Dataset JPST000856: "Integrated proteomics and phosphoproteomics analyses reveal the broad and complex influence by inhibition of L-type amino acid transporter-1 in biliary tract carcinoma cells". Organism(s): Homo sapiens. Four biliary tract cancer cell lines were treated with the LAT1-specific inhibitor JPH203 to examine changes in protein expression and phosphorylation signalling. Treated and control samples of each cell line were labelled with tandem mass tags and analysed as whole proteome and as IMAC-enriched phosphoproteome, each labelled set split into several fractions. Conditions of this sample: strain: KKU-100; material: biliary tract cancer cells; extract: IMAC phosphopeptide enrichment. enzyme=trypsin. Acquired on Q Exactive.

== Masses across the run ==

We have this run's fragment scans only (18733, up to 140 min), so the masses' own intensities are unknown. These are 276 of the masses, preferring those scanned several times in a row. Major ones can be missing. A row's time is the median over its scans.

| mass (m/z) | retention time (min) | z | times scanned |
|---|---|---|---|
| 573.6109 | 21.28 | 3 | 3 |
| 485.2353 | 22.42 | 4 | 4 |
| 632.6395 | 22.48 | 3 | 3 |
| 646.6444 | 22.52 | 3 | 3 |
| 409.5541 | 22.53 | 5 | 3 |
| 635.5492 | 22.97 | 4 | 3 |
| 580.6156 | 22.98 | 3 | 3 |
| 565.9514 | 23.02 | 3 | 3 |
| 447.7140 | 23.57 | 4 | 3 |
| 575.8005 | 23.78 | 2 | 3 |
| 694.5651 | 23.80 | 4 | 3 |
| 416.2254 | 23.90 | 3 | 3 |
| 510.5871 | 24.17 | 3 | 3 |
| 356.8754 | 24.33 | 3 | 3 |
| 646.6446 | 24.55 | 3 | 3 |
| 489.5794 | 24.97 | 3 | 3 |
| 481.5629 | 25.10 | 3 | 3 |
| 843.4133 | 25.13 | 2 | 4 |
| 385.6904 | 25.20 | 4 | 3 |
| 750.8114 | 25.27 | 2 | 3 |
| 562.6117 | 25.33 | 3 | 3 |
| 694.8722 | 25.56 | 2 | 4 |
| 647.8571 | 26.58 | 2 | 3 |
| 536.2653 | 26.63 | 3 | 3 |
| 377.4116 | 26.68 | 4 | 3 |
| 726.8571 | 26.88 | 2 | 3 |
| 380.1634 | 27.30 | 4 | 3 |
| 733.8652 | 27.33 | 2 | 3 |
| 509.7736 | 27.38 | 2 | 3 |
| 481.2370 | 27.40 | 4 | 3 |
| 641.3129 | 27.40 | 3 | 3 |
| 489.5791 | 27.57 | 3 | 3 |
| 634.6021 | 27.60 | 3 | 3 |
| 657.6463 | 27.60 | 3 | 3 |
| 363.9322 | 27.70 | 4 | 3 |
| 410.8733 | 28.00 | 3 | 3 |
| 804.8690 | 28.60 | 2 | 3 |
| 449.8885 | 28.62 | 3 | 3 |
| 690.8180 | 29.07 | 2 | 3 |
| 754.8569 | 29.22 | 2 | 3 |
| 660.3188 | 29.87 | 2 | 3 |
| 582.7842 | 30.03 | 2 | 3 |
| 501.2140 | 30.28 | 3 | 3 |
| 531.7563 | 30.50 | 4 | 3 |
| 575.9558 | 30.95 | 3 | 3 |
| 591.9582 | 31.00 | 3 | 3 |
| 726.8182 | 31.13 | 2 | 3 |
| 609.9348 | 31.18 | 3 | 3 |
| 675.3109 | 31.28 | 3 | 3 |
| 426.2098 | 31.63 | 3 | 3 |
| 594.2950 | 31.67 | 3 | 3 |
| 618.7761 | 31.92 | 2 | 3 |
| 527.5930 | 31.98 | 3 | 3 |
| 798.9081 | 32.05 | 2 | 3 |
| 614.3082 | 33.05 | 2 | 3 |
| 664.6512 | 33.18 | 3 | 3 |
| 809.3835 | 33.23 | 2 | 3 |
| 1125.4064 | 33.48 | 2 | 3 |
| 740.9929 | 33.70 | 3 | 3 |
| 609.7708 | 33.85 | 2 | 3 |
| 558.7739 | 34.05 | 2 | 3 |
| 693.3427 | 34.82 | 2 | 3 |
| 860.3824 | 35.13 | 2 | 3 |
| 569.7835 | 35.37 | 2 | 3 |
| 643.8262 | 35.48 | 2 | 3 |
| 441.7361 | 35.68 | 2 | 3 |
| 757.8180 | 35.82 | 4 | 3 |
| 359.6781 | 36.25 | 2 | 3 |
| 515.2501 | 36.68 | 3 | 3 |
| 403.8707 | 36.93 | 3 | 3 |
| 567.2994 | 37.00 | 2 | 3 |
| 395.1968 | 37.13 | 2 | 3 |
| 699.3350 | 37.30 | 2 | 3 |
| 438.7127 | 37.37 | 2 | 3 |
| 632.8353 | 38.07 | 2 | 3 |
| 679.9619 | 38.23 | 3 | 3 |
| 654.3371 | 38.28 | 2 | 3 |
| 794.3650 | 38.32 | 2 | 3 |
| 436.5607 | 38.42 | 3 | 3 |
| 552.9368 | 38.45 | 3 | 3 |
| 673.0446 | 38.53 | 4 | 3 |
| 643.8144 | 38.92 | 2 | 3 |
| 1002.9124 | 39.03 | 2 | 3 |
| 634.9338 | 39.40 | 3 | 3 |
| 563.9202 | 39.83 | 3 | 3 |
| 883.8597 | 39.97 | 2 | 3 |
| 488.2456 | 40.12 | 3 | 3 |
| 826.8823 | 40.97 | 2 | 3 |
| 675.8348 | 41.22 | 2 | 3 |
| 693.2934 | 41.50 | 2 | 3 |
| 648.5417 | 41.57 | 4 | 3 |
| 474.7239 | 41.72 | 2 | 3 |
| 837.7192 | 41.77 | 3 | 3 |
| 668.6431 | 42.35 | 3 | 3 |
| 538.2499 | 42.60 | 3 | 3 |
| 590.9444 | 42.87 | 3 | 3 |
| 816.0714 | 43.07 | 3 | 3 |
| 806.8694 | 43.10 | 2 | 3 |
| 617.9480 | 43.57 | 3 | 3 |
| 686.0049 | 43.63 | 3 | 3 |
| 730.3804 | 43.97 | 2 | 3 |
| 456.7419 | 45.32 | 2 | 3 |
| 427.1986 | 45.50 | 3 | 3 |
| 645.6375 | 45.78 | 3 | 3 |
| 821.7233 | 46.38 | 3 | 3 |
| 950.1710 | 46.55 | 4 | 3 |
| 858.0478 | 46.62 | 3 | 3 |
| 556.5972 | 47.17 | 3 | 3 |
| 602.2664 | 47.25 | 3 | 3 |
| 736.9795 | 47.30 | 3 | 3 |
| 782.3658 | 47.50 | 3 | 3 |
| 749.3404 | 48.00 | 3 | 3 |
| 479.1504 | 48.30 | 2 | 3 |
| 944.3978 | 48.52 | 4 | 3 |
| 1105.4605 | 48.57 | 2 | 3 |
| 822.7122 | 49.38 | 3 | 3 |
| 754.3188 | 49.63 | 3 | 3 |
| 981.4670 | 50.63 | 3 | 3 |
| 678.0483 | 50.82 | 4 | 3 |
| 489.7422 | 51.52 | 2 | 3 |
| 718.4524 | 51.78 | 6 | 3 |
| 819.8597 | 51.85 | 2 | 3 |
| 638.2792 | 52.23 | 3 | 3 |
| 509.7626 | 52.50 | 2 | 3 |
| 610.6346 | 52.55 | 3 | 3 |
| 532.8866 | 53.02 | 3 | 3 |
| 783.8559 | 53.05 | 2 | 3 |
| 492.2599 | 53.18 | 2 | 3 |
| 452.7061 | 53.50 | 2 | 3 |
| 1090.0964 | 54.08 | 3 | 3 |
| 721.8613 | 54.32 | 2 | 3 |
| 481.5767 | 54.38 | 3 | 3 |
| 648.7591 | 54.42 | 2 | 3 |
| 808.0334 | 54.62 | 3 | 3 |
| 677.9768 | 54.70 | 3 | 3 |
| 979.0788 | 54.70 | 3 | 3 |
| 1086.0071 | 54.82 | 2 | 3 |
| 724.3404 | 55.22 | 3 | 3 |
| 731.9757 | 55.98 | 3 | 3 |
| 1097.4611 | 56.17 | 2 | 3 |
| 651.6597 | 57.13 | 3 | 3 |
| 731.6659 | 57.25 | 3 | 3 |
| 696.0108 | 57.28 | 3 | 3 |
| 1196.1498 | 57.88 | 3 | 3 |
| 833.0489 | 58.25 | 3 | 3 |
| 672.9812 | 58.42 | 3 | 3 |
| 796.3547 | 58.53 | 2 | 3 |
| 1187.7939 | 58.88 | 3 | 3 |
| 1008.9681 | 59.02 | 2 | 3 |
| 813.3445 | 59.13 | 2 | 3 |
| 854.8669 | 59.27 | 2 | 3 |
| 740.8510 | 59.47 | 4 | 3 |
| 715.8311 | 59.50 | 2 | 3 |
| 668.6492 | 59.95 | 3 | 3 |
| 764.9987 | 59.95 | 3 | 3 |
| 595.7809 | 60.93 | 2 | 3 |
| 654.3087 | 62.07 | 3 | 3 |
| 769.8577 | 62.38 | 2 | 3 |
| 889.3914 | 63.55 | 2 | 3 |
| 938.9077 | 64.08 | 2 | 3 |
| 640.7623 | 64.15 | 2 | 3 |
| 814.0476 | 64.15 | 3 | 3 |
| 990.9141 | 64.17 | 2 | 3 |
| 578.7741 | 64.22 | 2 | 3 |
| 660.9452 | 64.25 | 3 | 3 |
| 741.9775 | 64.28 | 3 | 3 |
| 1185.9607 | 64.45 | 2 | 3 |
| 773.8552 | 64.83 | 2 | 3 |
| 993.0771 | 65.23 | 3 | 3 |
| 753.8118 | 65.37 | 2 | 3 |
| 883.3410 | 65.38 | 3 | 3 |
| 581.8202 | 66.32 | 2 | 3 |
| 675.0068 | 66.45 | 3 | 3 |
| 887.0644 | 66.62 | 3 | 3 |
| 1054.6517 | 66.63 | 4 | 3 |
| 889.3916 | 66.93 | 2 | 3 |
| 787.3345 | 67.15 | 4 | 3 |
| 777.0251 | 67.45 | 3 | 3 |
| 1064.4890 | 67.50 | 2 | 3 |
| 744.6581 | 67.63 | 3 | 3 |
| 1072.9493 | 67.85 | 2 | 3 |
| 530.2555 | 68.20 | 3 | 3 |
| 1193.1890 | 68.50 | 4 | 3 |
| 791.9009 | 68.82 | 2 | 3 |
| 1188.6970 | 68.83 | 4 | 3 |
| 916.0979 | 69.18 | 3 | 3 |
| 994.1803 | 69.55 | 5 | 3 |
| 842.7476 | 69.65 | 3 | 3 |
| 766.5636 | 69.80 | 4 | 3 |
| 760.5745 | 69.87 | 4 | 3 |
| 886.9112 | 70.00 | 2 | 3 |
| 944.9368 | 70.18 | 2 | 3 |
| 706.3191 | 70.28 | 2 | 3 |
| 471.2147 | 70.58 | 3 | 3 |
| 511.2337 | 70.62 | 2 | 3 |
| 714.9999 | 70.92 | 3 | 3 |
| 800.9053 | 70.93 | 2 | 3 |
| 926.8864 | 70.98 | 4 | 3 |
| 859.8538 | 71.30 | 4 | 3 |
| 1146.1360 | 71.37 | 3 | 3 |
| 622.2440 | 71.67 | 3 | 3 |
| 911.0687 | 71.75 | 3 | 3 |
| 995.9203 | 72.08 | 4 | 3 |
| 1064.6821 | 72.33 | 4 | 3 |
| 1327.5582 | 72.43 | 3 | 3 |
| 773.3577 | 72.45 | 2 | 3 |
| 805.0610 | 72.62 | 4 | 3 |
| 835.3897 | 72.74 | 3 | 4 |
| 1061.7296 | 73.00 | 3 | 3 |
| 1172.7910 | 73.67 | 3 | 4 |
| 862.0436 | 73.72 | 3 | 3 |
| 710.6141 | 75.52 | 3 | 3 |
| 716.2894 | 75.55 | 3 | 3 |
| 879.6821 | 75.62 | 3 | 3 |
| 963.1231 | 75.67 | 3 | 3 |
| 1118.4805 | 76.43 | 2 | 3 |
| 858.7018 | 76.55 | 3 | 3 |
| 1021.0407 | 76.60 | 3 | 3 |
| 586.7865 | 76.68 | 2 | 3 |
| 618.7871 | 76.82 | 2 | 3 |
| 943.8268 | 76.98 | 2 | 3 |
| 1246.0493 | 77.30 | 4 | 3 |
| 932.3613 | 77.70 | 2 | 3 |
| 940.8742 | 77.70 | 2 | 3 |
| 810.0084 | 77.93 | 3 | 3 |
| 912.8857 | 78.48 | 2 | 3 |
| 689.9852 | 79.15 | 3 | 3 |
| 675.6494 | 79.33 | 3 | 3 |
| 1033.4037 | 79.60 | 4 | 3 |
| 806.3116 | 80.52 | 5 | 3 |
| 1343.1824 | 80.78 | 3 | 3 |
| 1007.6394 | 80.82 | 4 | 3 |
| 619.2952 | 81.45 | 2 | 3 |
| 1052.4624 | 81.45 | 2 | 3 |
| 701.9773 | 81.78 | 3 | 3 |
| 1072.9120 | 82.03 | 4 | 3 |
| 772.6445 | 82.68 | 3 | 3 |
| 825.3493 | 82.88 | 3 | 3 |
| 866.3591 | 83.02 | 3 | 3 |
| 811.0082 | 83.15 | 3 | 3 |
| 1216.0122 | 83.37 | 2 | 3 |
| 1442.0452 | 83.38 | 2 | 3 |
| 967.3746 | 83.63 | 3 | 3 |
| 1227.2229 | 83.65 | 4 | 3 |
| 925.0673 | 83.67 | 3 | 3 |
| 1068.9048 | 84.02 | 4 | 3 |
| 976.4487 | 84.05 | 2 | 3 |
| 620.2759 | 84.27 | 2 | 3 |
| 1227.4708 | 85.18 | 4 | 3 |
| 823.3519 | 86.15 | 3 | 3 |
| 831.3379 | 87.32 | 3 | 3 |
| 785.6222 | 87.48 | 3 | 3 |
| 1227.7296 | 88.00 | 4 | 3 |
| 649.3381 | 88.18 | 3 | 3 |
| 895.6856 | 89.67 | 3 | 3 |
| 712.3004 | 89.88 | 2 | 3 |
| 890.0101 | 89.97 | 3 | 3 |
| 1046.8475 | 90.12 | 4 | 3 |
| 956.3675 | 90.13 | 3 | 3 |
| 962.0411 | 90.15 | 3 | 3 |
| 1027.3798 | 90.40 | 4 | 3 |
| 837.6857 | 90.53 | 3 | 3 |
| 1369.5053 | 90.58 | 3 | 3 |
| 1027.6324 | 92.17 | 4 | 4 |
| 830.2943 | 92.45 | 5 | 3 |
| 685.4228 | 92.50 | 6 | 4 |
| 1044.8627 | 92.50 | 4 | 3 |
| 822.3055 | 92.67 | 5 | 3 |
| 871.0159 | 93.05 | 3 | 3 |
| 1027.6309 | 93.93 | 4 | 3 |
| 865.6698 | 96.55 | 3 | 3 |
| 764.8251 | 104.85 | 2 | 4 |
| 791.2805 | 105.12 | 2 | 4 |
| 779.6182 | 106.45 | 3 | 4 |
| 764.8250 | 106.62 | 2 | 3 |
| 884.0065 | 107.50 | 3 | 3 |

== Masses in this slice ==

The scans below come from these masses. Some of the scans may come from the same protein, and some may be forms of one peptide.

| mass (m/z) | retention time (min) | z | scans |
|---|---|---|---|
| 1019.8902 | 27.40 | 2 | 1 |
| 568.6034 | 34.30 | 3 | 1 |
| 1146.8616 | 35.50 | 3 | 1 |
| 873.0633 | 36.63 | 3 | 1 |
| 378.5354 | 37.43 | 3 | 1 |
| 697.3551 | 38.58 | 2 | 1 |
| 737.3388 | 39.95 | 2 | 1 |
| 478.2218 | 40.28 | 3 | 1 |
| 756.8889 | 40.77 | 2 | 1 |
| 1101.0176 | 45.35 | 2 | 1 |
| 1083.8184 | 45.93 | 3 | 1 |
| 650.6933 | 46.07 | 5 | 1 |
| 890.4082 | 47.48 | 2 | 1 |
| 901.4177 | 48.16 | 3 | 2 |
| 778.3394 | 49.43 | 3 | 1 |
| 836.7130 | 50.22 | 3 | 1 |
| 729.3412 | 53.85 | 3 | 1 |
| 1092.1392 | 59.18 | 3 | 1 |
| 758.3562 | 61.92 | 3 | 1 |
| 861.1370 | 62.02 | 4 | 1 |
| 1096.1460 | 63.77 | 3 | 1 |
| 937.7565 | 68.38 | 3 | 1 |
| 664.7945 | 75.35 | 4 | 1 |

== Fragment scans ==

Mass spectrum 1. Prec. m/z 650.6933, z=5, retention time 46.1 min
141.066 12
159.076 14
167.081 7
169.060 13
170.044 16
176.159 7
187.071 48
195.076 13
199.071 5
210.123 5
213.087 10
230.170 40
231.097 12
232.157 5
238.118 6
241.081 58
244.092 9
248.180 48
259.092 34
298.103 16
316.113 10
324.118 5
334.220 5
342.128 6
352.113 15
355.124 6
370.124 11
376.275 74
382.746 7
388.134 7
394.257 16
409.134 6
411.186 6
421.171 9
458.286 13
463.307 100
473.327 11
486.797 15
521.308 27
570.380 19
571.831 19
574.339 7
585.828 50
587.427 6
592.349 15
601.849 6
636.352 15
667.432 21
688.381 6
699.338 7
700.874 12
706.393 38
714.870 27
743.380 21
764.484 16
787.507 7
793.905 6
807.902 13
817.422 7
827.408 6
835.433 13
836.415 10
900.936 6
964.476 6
Peaks accounted for:
376.275: y1 +K[+229.1629]
463.307: y2 +S
232.157: y2(2+)
592.349: y3 +E
706.393: y5 +GG
835.433: y6 +E
964.476: y7 +E
587.427: b1 +[+229.1629]-K[+229.1629]
787.507: b3 +AE
394.257: b3(2+)
458.286: b4(2+) +Q
486.797: b5(2+) +G
699.338: b8(2+) +S[+79.9663]EE
574.339: y3-H2O
688.381: y5-H2O
817.422: y6-H2O
521.308: b6-H3PO4(2+)
585.828: b7-H3PO4(2+)
714.870: b9-H3PO4(2+)
743.380: b10-H3PO4(2+)
807.902: b11-H3PO4(2+)
836.415: b12-H3PO4(2+)
900.936: b13-H3PO4(2+)
159.076: internal-EG-CO
169.060: internal-EG-H2O
187.071: internal-EG
231.097: internal-EE-CO
241.081: internal-EE-H2O
244.092: internal-GEG
259.092: internal-EE
298.103: internal-EEG-H2O
316.113: internal-EEG
370.124: internal-EEE-H2O
388.134: internal-EEE
230.170: tag ion
Hits:
  [+229.1629]-K[+229.1629]AEQGS[+79.9663]EEEGEGEEEEEEGGESK[+229.1629], very strong
Protein: ATP-binding cassette sub-family F member 1 (ABCF1, Q8NE71)

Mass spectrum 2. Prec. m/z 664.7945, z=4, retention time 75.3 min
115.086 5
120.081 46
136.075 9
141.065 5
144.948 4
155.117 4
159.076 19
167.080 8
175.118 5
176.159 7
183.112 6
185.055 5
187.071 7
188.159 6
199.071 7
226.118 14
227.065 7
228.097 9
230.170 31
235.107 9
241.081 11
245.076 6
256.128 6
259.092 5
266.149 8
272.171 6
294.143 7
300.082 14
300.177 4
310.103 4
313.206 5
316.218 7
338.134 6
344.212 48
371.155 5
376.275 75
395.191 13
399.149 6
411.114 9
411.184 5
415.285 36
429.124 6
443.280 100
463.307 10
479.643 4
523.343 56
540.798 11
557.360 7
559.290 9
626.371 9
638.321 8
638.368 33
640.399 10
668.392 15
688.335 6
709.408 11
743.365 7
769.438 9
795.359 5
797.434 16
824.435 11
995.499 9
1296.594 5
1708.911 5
Peaks accounted for:
376.275: y1 +K[+229.1629]
523.343: y2 +F
638.368: y3 +D
709.408: y4 +A
824.435: y5 +D
344.212: b1 +[+229.1629]-N
443.280: b2 +V
668.392: b4 +PQ
797.434: b5 +E
995.499: b7-H3PO4
316.218: a1
415.285: a2
640.399: a4
769.438: a5
159.076: internal-DA-CO
187.071: internal-DA
226.118: internal-PQ
227.065: internal-ED-H2O
241.081: internal-EE-H2O
245.076: internal-ED
259.092: internal-EE
120.081: F immonium
230.170: tag ion
Hits:
  [+229.1629]-NVPQEES[+79.9663]LEDS[+79.9663]DVDADFK[+229.1629] as its M+1 isotope, very strong
Protein: Importin subunit alpha-4 (KPNA3, O00505)

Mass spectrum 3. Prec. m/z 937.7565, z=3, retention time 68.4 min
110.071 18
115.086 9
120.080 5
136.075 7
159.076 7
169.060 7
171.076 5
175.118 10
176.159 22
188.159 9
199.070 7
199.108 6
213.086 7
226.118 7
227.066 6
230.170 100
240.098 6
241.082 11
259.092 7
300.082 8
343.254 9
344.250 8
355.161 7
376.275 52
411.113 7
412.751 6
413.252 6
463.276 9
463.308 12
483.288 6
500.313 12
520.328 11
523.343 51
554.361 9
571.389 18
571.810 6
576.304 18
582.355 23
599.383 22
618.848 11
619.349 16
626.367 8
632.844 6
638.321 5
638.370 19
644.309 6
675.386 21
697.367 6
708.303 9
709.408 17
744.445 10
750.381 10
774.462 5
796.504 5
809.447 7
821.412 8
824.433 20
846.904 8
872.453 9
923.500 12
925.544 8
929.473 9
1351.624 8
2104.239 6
Peaks accounted for:
376.275: y1 +K[+229.1629]
523.343: y2 +F
638.370: y3 +D
709.408: y4 +A
824.433: y5 +D
923.500: y6 +V
500.313: b2 +[+229.1629]-RN
599.383: b3 +V
412.751: b5(2+) +PQ
1351.624: y10-H3PO4
483.288: b2-NH3
582.355: b3-NH3
576.304: b8-H3PO4(2+)
632.844: b9-H3PO4(2+)
697.367: b10-H3PO4(2+)
571.389: a3
355.161: internal-PQE
120.080: F immonium
230.170: tag ion
413.252: b5(2+) iso1
Hits:
  [+229.1629]-RNVPQEES[+79.9663]LEDS[+79.9663]DVDADFK[+229.1629], very strong
Protein: Importin subunit alpha-4 (KPNA3, O00505)

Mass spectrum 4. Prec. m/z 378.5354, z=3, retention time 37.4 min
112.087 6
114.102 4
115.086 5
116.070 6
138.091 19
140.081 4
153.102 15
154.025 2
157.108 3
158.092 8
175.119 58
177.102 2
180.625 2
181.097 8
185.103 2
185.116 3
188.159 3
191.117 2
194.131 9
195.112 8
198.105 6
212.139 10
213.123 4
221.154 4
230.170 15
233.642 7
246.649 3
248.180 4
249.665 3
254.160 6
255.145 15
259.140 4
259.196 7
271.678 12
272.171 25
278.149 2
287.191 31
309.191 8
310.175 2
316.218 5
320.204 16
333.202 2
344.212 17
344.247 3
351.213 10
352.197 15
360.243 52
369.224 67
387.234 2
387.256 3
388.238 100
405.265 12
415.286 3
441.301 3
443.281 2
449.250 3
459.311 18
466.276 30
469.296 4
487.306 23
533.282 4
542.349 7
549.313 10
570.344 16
Peaks accounted for:
175.119: y1 +R
272.171: y2 +P
369.224: y3 +P
185.116: y3(2+)
466.276: y4 +P
233.642: y4(2+)
287.191: b1 +[+229.1629]-G
388.238: b2 +T
487.306: b3 +V
157.108: y1-H2O
158.092: y1-NH3
254.160: y2-H2O
255.145: y2-NH3
351.213: y3-H2O
352.197: y3-NH3
449.250: y4-NH3
549.313: y5-H3PO4
469.296: b3-H2O
570.344: b4-H3PO4
259.196: a1
360.243: a2
459.311: a3
195.112: internal-PP
112.087: R-NH3 immonium
230.170: tag ion
Hits:
  [+229.1629]-GTVT[+79.9663]PPPR, very strong
Protein: Tyrosine-protein kinase ABL1 (ABL1, P00519)

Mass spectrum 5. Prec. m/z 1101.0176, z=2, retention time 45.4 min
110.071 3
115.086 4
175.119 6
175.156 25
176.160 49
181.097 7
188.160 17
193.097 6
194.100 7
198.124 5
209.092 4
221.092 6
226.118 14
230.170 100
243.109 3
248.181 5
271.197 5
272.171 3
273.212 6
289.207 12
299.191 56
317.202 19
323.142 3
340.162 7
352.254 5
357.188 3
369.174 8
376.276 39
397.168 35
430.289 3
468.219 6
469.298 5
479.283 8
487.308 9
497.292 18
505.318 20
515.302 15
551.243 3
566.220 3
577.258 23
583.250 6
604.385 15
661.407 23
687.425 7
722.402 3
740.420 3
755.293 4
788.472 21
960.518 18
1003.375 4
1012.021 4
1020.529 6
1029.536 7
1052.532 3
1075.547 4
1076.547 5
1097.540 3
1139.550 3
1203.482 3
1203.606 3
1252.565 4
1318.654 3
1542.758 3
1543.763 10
Peaks accounted for:
376.276: y1 +K[+229.1629]
505.318: y2 +E
604.385: y3 +V
317.202: b1 +[+229.1629]-S
515.302: b3 +PT
740.420: b5 +PQ
1097.540: b8 +NQD
687.425: y4-CH4SO
497.292: b3-H2O
722.402: b5-H2O
1252.565: b10-NH3
289.207: a1
487.308: a3
340.162: internal-PQN
468.219: internal-PQNQ
583.250: internal-PQNQD
230.170: tag ion
Hits:
  [+229.1629]-SPTPQNQDGDT[+79.9663]M[+15.9949]VEK[+229.1629], weak
  [+229.1629]-S[+79.9663]PTPQNQDGDTM[+15.9949]VEK[+229.1629], weak
The site of the modification is ambiguous.
Protein: Protein Aster-B (GRAMD1B, Q3KR37)

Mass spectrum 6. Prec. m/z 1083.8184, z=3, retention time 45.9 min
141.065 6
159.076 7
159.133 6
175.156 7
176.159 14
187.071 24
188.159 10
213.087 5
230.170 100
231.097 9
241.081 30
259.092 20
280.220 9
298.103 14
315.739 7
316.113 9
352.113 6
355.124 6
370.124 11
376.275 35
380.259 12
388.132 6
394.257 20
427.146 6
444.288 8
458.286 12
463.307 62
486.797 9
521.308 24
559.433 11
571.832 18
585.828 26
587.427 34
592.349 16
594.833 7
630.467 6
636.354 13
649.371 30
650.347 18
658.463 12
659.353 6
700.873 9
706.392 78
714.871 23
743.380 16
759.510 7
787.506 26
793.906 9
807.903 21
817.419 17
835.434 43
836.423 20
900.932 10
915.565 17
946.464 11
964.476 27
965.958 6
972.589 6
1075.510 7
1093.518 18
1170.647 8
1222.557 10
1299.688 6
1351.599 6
The same neutral mass as scan 1, at another charge and at about the same time. The peaks in common include scan 1's b4(2+), b5(2+), y1, y2, y3, y5, y6 and y7.
Peaks accounted for:
376.275: y1 +K[+229.1629]
463.307: y2 +S
592.349: y3 +E
649.371: y4 +G
706.392: y5 +G
835.434: y6 +E
964.476: y7 +E
1093.518: y8 +E
1222.557: y9 +E
1351.599: y10 +E
587.427: b1 +[+229.1629]-K[+229.1629]
658.463: b2 +A
787.506: b3 +E
394.257: b3(2+)
915.565: b4 +Q
458.286: b4(2+)
972.589: b5 +G
486.797: b5(2+)
817.419: y6-H2O
946.464: y7-H2O
1075.510: y8-H2O
521.308: b6-H3PO4(2+)
1170.647: b7-H3PO4
585.828: b7-H3PO4(2+)
1299.688: b8-H3PO4
650.347: b8-H3PO4(2+)
714.871: b9-H3PO4(2+)
743.380: b10-H3PO4(2+)
807.903: b11-H3PO4(2+)
900.932: b13-H3PO4(2+)
559.433: a1
630.467: a2
759.510: a3
159.076: internal-EG-CO
187.071: internal-EG
231.097: internal-EE-CO
241.081: internal-EE-H2O
259.092: internal-EE
298.103: internal-EEG-H2O
316.113: internal-EEG
370.124: internal-EEE-H2O
388.132: internal-EEE
230.170: tag ion
Hits:
  [+229.1629]-K[+229.1629]AEQGS[+79.9663]EEEGEGEEEEEEGGESK[+229.1629], very strong
Protein: ATP-binding cassette sub-family F member 1 (ABCF1, Q8NE71)

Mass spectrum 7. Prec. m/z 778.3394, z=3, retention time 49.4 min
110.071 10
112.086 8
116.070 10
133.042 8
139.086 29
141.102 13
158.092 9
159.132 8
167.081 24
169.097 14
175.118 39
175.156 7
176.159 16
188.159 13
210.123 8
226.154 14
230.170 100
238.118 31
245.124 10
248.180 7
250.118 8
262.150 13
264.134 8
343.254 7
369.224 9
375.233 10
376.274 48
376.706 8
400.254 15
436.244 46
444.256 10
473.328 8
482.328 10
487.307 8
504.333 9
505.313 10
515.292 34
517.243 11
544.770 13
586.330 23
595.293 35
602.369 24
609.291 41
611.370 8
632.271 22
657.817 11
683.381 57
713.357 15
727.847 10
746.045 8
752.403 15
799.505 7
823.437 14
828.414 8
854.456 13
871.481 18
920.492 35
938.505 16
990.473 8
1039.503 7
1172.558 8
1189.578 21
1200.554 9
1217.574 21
Peaks accounted for:
175.118: y1 +R
262.150: y2 +S
375.233: y3 +I
343.254: b1 +[+229.1629]-L
871.481: b5
436.244: b5(2+)
544.770: b7(2+) +C[+57.0215]G
1217.574: b8 +E
609.291: b8(2+)
657.817: b9(2+) +P
158.092: y1-NH3
245.124: y2-NH3
444.256: y4-H3PO4
515.292: y5-H3PO4
586.330: y6-H3PO4
683.381: y7-H3PO4
482.328: b2-NH3
611.370: b3-NH3
854.456: b5-NH3
1200.554: b8-NH3
727.847: b11-H3PO4(2+)
1189.578: a8
112.086: R-NH3 immonium
133.042: C(cam) immonium
230.170: tag ion
Hits:
  [+229.1629]-LREQDC[+57.0215]GEPAS[+79.9663]PAAS[+79.9663]ISR, strong
Protein: Frizzled-6 (FZD6, O60353)

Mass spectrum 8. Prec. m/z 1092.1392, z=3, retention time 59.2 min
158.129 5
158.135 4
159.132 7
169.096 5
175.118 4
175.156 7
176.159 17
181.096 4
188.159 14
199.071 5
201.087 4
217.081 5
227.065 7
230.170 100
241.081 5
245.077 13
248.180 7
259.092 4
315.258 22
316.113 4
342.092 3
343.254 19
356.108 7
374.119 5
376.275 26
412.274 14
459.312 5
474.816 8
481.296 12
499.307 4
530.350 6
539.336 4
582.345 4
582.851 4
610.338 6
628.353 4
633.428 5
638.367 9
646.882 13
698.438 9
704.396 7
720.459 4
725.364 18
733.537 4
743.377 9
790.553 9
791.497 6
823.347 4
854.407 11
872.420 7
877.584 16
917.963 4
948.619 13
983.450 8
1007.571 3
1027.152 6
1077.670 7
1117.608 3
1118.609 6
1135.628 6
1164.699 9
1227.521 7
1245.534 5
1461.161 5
Peaks accounted for:
376.275: y1 +K[+229.1629]
733.537: y2 +K[+229.1629]
790.553: y3 +G
877.584: y4 +S
948.619: y5 +A
474.816: y5(2+)
1077.670: y6 +E
539.336: y6(2+)
343.254: b1 +[+229.1629]-L
412.274: b2-H3PO4
499.307: b3-H3PO4
628.353: b4-H3PO4
743.377: b5-H3PO4
823.347: b5-H2O
872.420: b6-H3PO4
1245.534: b9-H3PO4
315.258: a1
316.113: internal-DEA
356.108: internal-EDE-H2O
374.119: internal-EDE
230.170: tag ion
Hits:
  [+229.1629]-LS[+79.9663]SEDEEEDEAEDDQS[+79.9663]EASGK[+229.1629]K[+229.1629], strong
  [+229.1629]-LSS[+79.9663]EDEEEDEAEDDQS[+79.9663]EASGK[+229.1629]K[+229.1629], very weak
The site of the modification is ambiguous.
Protein: Neuroguidin (NGDN, Q8NEJ9)

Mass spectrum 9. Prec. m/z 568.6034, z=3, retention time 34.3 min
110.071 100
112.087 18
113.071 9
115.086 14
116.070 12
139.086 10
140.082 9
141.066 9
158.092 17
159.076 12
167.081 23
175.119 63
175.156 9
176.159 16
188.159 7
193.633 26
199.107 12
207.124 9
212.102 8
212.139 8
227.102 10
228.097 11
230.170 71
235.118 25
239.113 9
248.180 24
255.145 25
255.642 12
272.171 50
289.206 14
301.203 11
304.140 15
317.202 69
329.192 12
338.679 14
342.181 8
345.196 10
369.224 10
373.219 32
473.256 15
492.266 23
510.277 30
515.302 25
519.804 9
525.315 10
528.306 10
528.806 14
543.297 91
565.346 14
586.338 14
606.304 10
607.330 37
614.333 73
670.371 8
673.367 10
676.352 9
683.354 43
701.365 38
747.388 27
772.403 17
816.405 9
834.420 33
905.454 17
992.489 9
Peaks accounted for:
175.119: y1 +R
272.171: y2 +P
373.219: y3 +T
510.277: y4 +H
255.642: y4(2+)
607.330: y5 +P
317.202: b1 +[+229.1629]-S
543.297: b3 +PE
614.333: b4 +A
701.365: b5 +S
772.403: b6 +A
158.092: y1-NH3
255.145: y2-NH3
492.266: y4-H2O
676.352: y6-H3PO4
338.679: y6-H3PO4(2+)
747.388: y7-H3PO4
834.420: y8-H3PO4
905.454: y9-H3PO4
992.489: y10-H3PO4
683.354: b5-H2O
289.206: a1
515.302: a3
586.338: a4
673.367: a5
141.066: internal-AS-H2O
159.076: internal-AS
199.107: internal-TP
207.124: internal-PH-CO
227.102: internal-PE
235.118: internal-PH
239.113: internal-HT
110.071: H immonium
112.087: R-NH3 immonium
230.170: tag ion
Hits:
  [+229.1629]-SPEASASAS[+79.9663]PHTPR, very strong
Protein: Protein Shroom3 (SHROOM3, Q8TF72)

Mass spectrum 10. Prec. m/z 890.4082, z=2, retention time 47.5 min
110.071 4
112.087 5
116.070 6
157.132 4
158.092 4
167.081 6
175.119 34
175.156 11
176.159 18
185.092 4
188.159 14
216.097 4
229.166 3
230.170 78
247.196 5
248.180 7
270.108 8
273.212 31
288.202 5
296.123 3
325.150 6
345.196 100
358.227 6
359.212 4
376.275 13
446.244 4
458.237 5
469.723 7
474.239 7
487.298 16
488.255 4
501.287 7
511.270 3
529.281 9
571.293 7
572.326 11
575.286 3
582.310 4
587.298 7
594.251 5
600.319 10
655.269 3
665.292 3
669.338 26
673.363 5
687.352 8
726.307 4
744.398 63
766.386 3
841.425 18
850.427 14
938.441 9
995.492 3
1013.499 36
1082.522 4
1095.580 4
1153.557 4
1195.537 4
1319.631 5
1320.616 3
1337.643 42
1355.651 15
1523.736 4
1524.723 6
Peaks accounted for:
175.119: y1 +R
288.202: y2 +I
487.298: y4 +QA
673.363: y6 +GE
744.398: y7 +A
1013.499: y10 +PGD
345.196: b1 +[+229.1629]-D
529.281: b3 +PS
600.319: b4 +A
158.092: y1-NH3
995.492: y10-H2O
1082.522: y11-H3PO4
1153.557: y12-H3PO4
1337.643: y14-H3PO4
511.270: b3-H2O
582.310: b4-H2O
669.338: b5-H3PO4
766.386: b6-H3PO4
938.441: b8-H3PO4
1195.537: b11-H3PO4
501.287: a3
572.326: a4
841.425: precursor-H3PO4(2+)
167.081: internal-PS-H2O
185.092: internal-PS
270.108: internal-PGD
112.087: R-NH3 immonium
230.170: tag ion
Hits:
  [+229.1629]-DPSAS[+79.9663]PGDAGEQAIR, very strong
Protein: Vinculin (VCL, P18206)

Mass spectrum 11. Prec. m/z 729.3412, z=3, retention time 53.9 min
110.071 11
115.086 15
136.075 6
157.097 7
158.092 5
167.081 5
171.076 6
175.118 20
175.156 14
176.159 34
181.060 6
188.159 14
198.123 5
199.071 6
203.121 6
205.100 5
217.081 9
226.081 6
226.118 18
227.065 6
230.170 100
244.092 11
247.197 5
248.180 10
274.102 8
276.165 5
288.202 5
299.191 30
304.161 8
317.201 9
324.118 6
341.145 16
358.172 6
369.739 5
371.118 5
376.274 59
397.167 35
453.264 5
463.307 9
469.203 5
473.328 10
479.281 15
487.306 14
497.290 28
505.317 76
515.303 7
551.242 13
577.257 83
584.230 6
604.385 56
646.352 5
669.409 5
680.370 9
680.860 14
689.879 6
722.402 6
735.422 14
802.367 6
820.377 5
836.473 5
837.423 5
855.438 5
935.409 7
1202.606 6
Peaks accounted for:
376.274: y1 +K[+229.1629]
505.317: y2 +E
604.385: y3 +V
735.422: y4 +M
836.473: y5 +T
397.167: b1 +[+229.1629]-S[+79.9663]
820.377: b5
935.409: b6 +N[+0.9840]
487.306: y2-H2O
497.290: b3-H3PO4
577.257: b3-H2O
722.402: b5-H3PO4
802.367: b5-H2O
837.423: b6-H3PO4
198.123: internal-PQ-CO
199.071: internal-DT-H2O
217.081: internal-DT
226.118: internal-PQ
244.092: internal-QN[+0.9840]
274.102: internal-GDT
341.145: internal-PQN[+0.9840]
469.203: internal-PQN[+0.9840]Q
584.230: internal-PQN[+0.9840]QD
230.170: tag ion
Hits:
  [+229.1629]-S[+79.9663]PTPQN[+0.9840]QDGDTMVEK[+229.1629], strong
Protein: Protein Aster-B (GRAMD1B, Q3KR37)

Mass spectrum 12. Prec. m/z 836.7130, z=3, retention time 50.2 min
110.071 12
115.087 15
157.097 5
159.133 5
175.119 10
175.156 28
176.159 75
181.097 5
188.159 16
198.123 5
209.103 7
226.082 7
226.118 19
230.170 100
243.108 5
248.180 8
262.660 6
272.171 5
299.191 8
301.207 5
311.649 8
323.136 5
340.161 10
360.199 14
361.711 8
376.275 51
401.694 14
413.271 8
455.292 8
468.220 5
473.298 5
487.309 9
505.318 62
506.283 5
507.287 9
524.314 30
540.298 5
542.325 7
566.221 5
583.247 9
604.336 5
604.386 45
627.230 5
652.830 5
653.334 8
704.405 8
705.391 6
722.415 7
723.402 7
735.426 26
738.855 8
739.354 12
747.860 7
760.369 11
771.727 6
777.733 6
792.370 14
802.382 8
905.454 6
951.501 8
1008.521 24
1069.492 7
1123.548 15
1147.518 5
Compared with scan 11, this peptide measures about 322.12 Da heavier. Recurring here: scan 11's y1, y2, y3 and y4.
Peaks accounted for:
376.275: y1 +K[+229.1629]
505.318: y2 +E
604.386: y3 +V
735.426: y4 +M
951.501: y6 +DT
1008.521: y7 +G
1123.548: y8 +D
473.298: b2 +[+229.1629]-SR
487.309: y2-H2O
455.292: b2-H2O
542.325: b3-H3PO4
311.649: b3-H2O(2+)
340.161: internal-PQN
468.220: internal-PQNQ
583.247: internal-PQNQD
230.170: tag ion
Hits:
  [+229.1629]-SRS[+79.9663]PT[+79.9663]PQNQDGDTMVEK[+229.1629], weak
  [+229.1629]-S[+79.9663]RSPT[+79.9663]PQNQDGDTMVEK[+229.1629], very weak
  [+229.1629]-S[+79.9663]RS[+79.9663]PTPQNQDGDTMVEK[+229.1629], very weak
The site of the modification is ambiguous.
Protein: Protein Aster-B (GRAMD1B, Q3KR37)

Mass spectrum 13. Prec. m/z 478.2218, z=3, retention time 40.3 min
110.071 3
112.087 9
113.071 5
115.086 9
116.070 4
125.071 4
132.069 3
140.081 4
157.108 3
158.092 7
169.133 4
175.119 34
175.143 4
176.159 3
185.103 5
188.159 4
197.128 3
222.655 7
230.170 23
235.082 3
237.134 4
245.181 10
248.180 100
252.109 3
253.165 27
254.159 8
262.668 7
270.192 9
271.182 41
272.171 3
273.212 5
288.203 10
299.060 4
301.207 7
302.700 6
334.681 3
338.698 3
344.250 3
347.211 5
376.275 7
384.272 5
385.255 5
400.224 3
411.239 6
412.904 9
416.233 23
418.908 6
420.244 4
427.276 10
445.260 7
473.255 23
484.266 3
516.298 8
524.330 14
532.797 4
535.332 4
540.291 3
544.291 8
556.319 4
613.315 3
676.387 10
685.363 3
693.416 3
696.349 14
Peaks accounted for:
175.119: y1 +R
288.203: y2 +L
222.655: y3(2+) +R
271.182: y4(2+) +P
301.207: b1 +[+229.1629]-A
416.233: b2 +D
473.255: b3 +G
544.291: b4 +A
157.108: y1-H2O
158.092: y1-NH3
270.192: y2-H2O
427.276: y3-NH3
524.330: y4-NH3
262.668: y4-NH3(2+)
613.315: b5-H3PO4
273.212: a1
445.260: a3
516.298: a4
112.087: R-NH3 immonium
230.170: tag ion
Hits:
  [+229.1629]-ADGAS[+79.9663]T[+79.9663]PRLR, very strong
Protein: Frizzled-6 (FZD6, O60353)

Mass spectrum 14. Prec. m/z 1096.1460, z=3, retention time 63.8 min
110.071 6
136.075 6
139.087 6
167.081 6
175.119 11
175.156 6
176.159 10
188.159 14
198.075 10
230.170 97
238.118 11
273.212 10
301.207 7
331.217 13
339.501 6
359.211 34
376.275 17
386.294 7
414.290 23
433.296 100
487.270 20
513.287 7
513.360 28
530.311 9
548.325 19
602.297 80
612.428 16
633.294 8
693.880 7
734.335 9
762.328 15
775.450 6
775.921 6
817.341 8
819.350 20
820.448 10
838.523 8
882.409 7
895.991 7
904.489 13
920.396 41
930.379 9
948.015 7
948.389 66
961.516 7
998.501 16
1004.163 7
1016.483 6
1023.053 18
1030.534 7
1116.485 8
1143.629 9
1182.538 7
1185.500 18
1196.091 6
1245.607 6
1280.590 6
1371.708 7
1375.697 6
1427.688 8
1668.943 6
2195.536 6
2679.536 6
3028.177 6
Peaks accounted for:
376.275: y1 +K[+229.1629]
433.296: y2 +G
548.325: y3 +D
775.450: y5 +QV
904.489: y6 +E
961.516: y7 +G
359.211: b1 +[+229.1629]-E
487.270: b2 +Q
602.297: b3 +D
762.328: b4 +C[+57.0215]
819.350: b5 +G
948.389: b6 +E
1116.485: b8 +PA
530.311: y3-H2O
1030.534: y8-H3PO4
1143.629: y9-H3PO4
693.880: y11-H3PO4(2+)
930.379: b6-H2O
1185.500: b9-H3PO4
331.217: a1
734.335: a4
920.396: a6
230.170: tag ion
Hits:
  [+229.1629]-EQDC[+57.0215]GEPAS[+79.9663]PAAS[+79.9663]ISRLS[+79.9663]GEQVDGK[+229.1629], moderate
  [+229.1629]-EQDC[+57.0215]GEPAS[+79.9663]PAASIS[+79.9663]RLS[+79.9663]GEQVDGK[+229.1629], very weak
  [+229.1629]-EQDC[+57.0215]GEPAS[+79.9663]PAAS[+79.9663]IS[+79.9663]RLSGEQVDGK[+229.1629], very weak
The site of the modification is ambiguous.
Protein: Frizzled-6 (FZD6, O60353)

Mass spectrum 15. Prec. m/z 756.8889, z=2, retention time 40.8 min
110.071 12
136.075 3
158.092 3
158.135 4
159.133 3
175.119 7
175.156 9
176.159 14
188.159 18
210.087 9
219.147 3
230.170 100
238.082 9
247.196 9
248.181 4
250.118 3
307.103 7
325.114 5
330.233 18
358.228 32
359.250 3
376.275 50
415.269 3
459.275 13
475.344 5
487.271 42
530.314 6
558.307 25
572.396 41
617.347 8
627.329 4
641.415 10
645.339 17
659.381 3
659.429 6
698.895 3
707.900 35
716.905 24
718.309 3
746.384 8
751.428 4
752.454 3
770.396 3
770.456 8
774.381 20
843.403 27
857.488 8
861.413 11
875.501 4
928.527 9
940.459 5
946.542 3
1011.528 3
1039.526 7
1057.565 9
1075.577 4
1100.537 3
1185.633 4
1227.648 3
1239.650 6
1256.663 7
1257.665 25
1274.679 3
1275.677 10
Peaks accounted for:
376.275: y1 +K[+229.1629]
475.344: y2 +V
572.396: y3 +P
358.228: b1 +[+229.1629]-Q
487.271: b2 +E
558.307: b3 +A
645.339: b4 +S
774.381: b5 +E
359.250: y1-NH3
641.415: y4-H3PO4
770.456: y5-H3PO4
857.488: y6-H3PO4
928.527: y7-H3PO4
1057.565: y8-H3PO4
627.329: b4-H2O
843.403: b6-H3PO4
940.459: b7-H3PO4
1039.526: b8-H3PO4
330.233: a1
459.275: a2
530.314: a3
617.347: a4
746.384: a5
707.900: precursor-H3PO4(2+)
230.170: tag ion
Hits:
  [+229.1629]-QEASES[+79.9663]PVK[+229.1629], very strong
Protein: Forkhead box protein K2 (FOXK2, Q01167)

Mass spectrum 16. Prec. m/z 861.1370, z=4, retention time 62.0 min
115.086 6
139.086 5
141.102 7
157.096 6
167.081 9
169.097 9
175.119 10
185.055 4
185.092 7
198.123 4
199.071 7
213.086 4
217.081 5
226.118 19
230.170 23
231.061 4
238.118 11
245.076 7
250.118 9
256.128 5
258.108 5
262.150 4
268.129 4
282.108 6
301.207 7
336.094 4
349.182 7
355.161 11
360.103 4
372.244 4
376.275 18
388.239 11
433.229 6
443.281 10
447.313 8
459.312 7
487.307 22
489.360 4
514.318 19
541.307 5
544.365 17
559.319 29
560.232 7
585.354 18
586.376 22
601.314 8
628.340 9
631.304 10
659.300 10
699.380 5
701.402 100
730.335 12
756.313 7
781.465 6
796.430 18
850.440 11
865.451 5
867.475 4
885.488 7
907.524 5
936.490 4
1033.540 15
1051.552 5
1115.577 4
Peaks accounted for:
175.119: y1 +R
262.150: y2 +S
349.182: y3 +S
559.319: y5 +PL
301.207: b1 +[+229.1629]-A
388.239: b2 +S
487.307: b3 +V
586.376: b4 +V
701.402: b5 +D
885.488: b7 +PS
1115.577: b9 +TE
541.307: y5-H2O
628.340: y6-H3PO4
699.380: y7-H3PO4
796.430: y8-H3PO4
1051.552: y11-H3PO4
867.475: b7-H2O
459.312: a3
141.102: internal-PA-CO
157.096: internal-PS-CO
167.081: internal-PS-H2O
169.097: internal-PA
185.092: internal-PS
198.123: internal-PQ-CO
199.071: internal-ES-H2O
213.086: internal-DP
217.081: internal-ES
226.118: internal-PQ
238.118: internal-PAS-H2O
256.128: internal-PAS
258.108: internal-QE
336.094: internal-S[+79.9663]PA
355.161: internal-PQE
230.170: tag ion
Hits:
  [+229.1629]-ASVVDPSTESS[+79.9663]PAPQEGSEQPASPAS[+79.9663]PLSSR, moderate
  [+229.1629]-ASVVDPSTESSPAPQEGS[+79.9663]EQPASPAS[+79.9663]PLSSR, very weak
  [+229.1629]-ASVVDPSTES[+79.9663]SPAPQEGSEQPASPAS[+79.9663]PLSSR, very weak
  [+229.1629]-ASVVDPSTESSPAPQEGSEQPAS[+79.9663]PAS[+79.9663]PLSSR, very weak
The site of the modification is ambiguous.
Protein: TBC1 domain family member 9B (TBC1D9B, Q66K14)

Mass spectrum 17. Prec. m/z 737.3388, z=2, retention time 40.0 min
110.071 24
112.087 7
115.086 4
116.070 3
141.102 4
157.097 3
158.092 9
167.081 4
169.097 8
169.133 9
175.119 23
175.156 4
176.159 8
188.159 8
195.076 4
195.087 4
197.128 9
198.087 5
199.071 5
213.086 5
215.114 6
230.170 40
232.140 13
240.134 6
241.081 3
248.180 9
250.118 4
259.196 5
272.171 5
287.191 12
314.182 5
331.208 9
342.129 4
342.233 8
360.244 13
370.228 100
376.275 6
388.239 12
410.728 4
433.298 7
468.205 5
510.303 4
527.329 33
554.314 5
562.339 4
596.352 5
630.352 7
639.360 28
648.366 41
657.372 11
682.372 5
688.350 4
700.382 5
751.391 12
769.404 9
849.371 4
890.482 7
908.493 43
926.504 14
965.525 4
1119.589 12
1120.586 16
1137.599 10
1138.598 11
Peaks accounted for:
175.119: y1 +R
232.140: y2 +G
331.208: y3 +V
527.329: y5 +PV
287.191: b1 +[+229.1629]-G
468.205: b2 +T[+79.9663]
158.092: y1-NH3
215.114: y2-NH3
314.182: y3-NH3
510.303: y5-NH3
596.352: y6-H3PO4
908.493: y9-H3PO4
370.228: b2-H3PO4
554.314: b4-H3PO4
682.372: b5-H3PO4
849.371: b6-H3PO4
259.196: a1
688.350: precursor-H3PO4(2+)
157.097: internal-VG
169.133: internal-PV-CO
197.128: internal-PV
112.087: R-NH3 immonium
230.170: tag ion
Hits:
  [+229.1629]-GT[+79.9663]PSQS[+79.9663]PVVGR, very strong
Protein: Arf-GAP domain and FG repeat-containing protein 1 (AGFG1, P52594)

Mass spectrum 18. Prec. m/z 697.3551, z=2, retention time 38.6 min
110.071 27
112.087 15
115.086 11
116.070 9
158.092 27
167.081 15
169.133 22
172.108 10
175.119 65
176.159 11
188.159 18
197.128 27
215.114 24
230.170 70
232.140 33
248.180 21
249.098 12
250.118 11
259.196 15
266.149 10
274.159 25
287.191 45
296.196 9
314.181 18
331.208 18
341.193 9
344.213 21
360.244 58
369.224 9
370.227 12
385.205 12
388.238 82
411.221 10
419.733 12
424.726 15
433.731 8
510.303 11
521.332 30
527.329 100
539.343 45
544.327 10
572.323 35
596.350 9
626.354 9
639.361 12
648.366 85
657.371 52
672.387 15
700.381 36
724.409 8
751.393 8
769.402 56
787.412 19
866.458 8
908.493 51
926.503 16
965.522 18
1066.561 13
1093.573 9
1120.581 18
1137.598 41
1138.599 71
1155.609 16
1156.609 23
Relative to scan 17, this peptide measures about 79.97 Da lighter. Shared peaks include scan 17's b1, y1, y2, y3 and y5. Shifted by that mass: that scan's b2 to 388.238.
Peaks accounted for:
175.119: y1 +R
232.140: y2 +G
331.208: y3 +V
527.329: y5 +PV
287.191: b1 +[+229.1629]-G
388.238: b2 +T
572.323: b4 +PS
700.381: b5 +Q
158.092: y1-NH3
215.114: y2-NH3
314.181: y3-NH3
510.303: y5-NH3
596.350: y6-H3PO4
724.409: y7-H3PO4
908.493: y9-H3PO4
370.227: b2-H2O
769.402: b6-H3PO4
866.458: b7-H3PO4
965.522: b8-H3PO4
259.196: a1
360.244: a2
544.327: a4
672.387: a5
648.366: precursor-H3PO4(2+)
169.133: internal-PV-CO
197.128: internal-PV
296.196: internal-PVV
112.087: R-NH3 immonium
230.170: tag ion
Hits:
  [+229.1629]-GTPSQS[+79.9663]PVVGR, very strong
Protein: Arf-GAP domain and FG repeat-containing protein 1 (AGFG1, P52594)

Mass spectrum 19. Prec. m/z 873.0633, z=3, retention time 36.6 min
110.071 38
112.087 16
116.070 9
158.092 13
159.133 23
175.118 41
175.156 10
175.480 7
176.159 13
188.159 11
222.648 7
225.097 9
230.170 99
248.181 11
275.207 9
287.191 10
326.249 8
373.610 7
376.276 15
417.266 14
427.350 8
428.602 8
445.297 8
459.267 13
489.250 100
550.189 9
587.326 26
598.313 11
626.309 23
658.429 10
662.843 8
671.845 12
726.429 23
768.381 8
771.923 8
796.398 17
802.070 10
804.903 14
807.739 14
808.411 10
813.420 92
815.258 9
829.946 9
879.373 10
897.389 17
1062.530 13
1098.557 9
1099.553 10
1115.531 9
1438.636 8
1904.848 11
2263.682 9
Peaks accounted for:
175.118: y1 +R
459.267: y4 +GVQ
587.326: y5 +Q
813.420: y7 +PE
1098.557: y10 +PST
287.191: b1 +[+229.1629]-G
489.250: b3 +SD
626.309: b4 +H
158.092: y1-NH3
796.398: y7-NH3
897.389: b7-H3PO4
598.313: a4
110.071: H immonium
112.087: R-NH3 immonium
230.170: tag ion
1099.553: y10 iso1
Hits:
  [+229.1629]-GSDHS[+79.9663]SDK[+229.1629]S[+79.9663]PSTPEQGVQR, weak
  [+229.1629]-GSDHSS[+79.9663]DK[+229.1629]S[+79.9663]PSTPEQGVQR, very weak
  [+229.1629]-GSDHS[+79.9663]S[+79.9663]DK[+229.1629]SPSTPEQGVQR, very weak
The site of the modification is ambiguous.
Protein: Protein Aster-B (GRAMD1B, Q3KR37)

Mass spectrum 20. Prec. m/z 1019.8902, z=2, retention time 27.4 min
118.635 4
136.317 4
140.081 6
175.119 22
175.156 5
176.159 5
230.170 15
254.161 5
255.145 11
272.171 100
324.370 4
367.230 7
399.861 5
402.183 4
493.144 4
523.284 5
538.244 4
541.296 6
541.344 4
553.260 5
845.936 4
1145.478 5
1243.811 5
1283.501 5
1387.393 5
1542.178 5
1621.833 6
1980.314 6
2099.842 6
Peaks accounted for:
175.119: y1 +R
272.171: y2 +P
367.230: b1 +[+229.1629]-H
254.161: y2-H2O
255.145: y2-NH3
523.284: b3-H3PO4
230.170: tag ion
Hits:
  [+229.1629]-HSS[+79.9663]PHQS[+79.9663]EDEEDPR, moderate
  [+229.1629]-HS[+79.9663]SPHQS[+79.9663]EDEEDPR, very weak
The site of the modification is ambiguous.
Protein: Glycogen [starch] synthase, muscle (GYS1, P13807)

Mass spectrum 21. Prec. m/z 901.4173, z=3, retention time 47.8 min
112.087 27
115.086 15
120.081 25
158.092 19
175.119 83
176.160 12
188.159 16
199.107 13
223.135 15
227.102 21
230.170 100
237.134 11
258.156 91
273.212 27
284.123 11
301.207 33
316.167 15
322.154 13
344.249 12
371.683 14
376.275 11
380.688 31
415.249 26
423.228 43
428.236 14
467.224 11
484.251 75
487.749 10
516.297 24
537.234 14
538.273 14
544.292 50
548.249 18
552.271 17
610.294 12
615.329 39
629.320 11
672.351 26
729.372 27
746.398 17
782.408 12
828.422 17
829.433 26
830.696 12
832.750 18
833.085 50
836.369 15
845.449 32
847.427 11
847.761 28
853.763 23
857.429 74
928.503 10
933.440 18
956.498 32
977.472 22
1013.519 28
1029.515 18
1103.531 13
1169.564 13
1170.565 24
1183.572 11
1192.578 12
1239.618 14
Peaks accounted for:
175.119: y1 +R
322.154: y2 +M[+15.9949]
548.249: y4 +PE
301.207: b1 +[+229.1629]-A
415.249: b2 +N
544.292: b3 +E
615.329: b4 +A
672.351: b5 +G
729.372: b6 +G
857.429: b7 +Q
956.498: b8 +V
1013.519: b9 +G
1239.618: b11 +PE
782.408: b14(2+) +APR
158.092: y1-NH3
258.156: y2-CH4SO
484.251: y4-CH4SO
836.369: y14-H2O(2+)
273.212: a1
516.297: a3
829.433: a7
928.503: a8
284.123: internal-GPE
112.087: R-NH3 immonium
230.170: tag ion
Hits:
  [+229.1629]-ANEAGGQVGPEAPRPPETS[+79.9663]PEM[+15.9949]R, strong
  [+229.1629]-ANEAGGQVGPEAPRPPET[+79.9663]SPEM[+15.9949]R, very weak
The site of the modification is ambiguous.
Protein: EH domain-binding protein 1-like protein 1 (EHBP1L1, Q8N3D4)

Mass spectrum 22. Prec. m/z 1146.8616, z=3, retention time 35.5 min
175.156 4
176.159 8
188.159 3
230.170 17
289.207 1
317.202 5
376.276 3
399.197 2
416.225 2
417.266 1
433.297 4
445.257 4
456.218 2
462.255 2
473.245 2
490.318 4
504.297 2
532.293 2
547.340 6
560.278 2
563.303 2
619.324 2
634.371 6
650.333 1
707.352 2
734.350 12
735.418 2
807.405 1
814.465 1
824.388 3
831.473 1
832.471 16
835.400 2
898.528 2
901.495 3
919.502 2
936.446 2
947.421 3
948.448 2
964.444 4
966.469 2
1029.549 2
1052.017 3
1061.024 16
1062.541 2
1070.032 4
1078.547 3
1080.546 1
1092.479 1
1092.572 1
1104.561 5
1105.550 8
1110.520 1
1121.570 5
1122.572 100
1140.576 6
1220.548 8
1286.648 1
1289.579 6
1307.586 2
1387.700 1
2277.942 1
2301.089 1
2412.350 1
Peaks accounted for: no ion series assigned
Hits: unidentified

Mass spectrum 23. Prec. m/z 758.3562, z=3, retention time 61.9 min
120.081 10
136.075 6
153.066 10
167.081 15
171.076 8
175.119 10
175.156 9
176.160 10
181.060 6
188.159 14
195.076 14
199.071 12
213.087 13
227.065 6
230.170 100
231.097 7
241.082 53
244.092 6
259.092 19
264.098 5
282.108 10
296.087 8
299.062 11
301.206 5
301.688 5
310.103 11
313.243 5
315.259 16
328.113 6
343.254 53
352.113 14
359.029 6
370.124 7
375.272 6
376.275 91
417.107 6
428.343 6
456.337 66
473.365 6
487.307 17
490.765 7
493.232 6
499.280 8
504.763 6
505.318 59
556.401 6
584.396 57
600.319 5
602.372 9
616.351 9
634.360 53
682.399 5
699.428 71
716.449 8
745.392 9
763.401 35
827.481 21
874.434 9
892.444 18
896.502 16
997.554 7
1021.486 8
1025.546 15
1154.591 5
Peaks accounted for:
376.275: y1 +K[+229.1629]
505.318: y2 +E
634.360: y3 +E
763.401: y4 +E
892.444: y5 +E
1021.486: y6 +E
343.254: b1 +[+229.1629]-L
456.337: b2 +I
584.396: b3 +Q
699.428: b4 +D
827.481: b5 +Q
487.307: y2-H2O
616.351: y3-H2O
745.392: y4-H2O
874.434: y5-H2O
682.399: b4-NH3
896.502: b6-H3PO4
1025.546: b7-H3PO4
1154.591: b8-H3PO4
315.259: a1
428.343: a2
556.401: a3
231.097: internal-EE-CO
241.082: internal-EE-H2O
244.092: internal-QD
259.092: internal-EE
230.170: tag ion
Hits:
  [+229.1629]-LIQDQS[+79.9663]EEEEEEEK[+229.1629], very strong
Protein: ATP-binding cassette sub-family F member 1 (ABCF1, Q8NE71)

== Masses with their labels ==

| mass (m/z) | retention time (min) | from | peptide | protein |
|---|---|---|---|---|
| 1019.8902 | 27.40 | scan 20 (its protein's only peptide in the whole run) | [+229.1629]-HSS[+79.9663]PHQS[+79.9663]EDEEDPR (site uncertain) | GYS1 (rests on one peptide) |
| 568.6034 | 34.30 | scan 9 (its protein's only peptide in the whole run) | [+229.1629]-SPEASASAS[+79.9663]PHTPR | SHROOM3 (rests on one peptide) |
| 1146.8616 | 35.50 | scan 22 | no label | - |
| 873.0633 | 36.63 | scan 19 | [+229.1629]-GSDHS[+79.9663]SDK[+229.1629]S[+79.9663]PSTPEQGVQR (site uncertain) | GRAMD1B |
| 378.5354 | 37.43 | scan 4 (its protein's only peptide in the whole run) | [+229.1629]-GTVT[+79.9663]PPPR | ABL1 (rests on one peptide) |
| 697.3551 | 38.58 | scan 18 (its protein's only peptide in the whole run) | [+229.1629]-GTPSQS[+79.9663]PVVGR | AGFG1 (rests on one peptide) |
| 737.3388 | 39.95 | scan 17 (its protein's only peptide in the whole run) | [+229.1629]-GT[+79.9663]PSQS[+79.9663]PVVGR | AGFG1 (rests on one peptide) |
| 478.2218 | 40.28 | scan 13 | [+229.1629]-ADGAS[+79.9663]T[+79.9663]PRLR | FZD6 |
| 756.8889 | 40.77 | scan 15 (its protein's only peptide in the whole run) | [+229.1629]-QEASES[+79.9663]PVK[+229.1629] | FOXK2 (rests on one peptide) |
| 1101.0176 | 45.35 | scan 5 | [+229.1629]-SPTPQNQDGDT[+79.9663]M[+15.9949]VEK[+229.1629] (site uncertain) | GRAMD1B |
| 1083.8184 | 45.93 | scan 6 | [+229.1629]-K[+229.1629]AEQGS[+79.9663]EEEGEGEEEEEEGGESK[+229.1629] | ABCF1 |
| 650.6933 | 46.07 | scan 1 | [+229.1629]-K[+229.1629]AEQGS[+79.9663]EEEGEGEEEEEEGGESK[+229.1629] | ABCF1 |
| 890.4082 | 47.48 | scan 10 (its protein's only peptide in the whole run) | [+229.1629]-DPSAS[+79.9663]PGDAGEQAIR | VCL (rests on one peptide) |
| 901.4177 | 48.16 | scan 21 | [+229.1629]-ANEAGGQVGPEAPRPPETS[+79.9663]PEM[+15.9949]R (site uncertain) | EHBP1L1 |
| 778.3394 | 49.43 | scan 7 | [+229.1629]-LREQDC[+57.0215]GEPAS[+79.9663]PAAS[+79.9663]ISR | FZD6 |
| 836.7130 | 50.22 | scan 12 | [+229.1629]-SRS[+79.9663]PT[+79.9663]PQNQDGDTMVEK[+229.1629] (site uncertain) | GRAMD1B |
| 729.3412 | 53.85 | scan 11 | [+229.1629]-S[+79.9663]PTPQN[+0.9840]QDGDTMVEK[+229.1629] | GRAMD1B |
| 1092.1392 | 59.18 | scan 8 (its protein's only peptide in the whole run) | [+229.1629]-LS[+79.9663]SEDEEEDEAEDDQS[+79.9663]EASGK[+229.1629]K[+229.1629] (site uncertain) | NGDN (rests on one peptide) |
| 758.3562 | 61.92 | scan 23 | [+229.1629]-LIQDQS[+79.9663]EEEEEEEK[+229.1629] | ABCF1 |
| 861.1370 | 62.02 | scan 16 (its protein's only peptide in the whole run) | [+229.1629]-ASVVDPSTESS[+79.9663]PAPQEGSEQPASPAS[+79.9663]PLSSR (site uncertain) | TBC1D9B (rests on one peptide) |
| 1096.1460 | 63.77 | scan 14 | [+229.1629]-EQDC[+57.0215]GEPAS[+79.9663]PAAS[+79.9663]ISRLS[+79.9663]GEQVDGK[+229.1629] (site uncertain) | FZD6 |
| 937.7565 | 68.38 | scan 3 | [+229.1629]-RNVPQEES[+79.9663]LEDS[+79.9663]DVDADFK[+229.1629] | KPNA3 |
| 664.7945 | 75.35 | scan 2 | [+229.1629]-NVPQEES[+79.9663]LEDS[+79.9663]DVDADFK[+229.1629] as its M+1 isotope | KPNA3 |

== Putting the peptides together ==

- Scans 1, 6 and 23: 2 peptides of ATP-binding cassette sub-family F member 1 (ABCF1, Q8NE71). These scans cover residues 135-148 and 223-245 of its 845 residues.
- Scans 2 and 3: 2 peptides of Importin subunit alpha-4 (KPNA3, O00505). These scans cover residues 49-67 of its 521 residues.
- Scans 5, 11, 12 and 19: 3 peptides of Protein Aster-B (GRAMD1B, Q3KR37). These scans cover residues 28-63 of its 738 residues.
- Scans 7, 13 and 14: 3 peptides of Frizzled-6 (FZD6, O60353). These scans cover residues 602-636 of its 706 residues.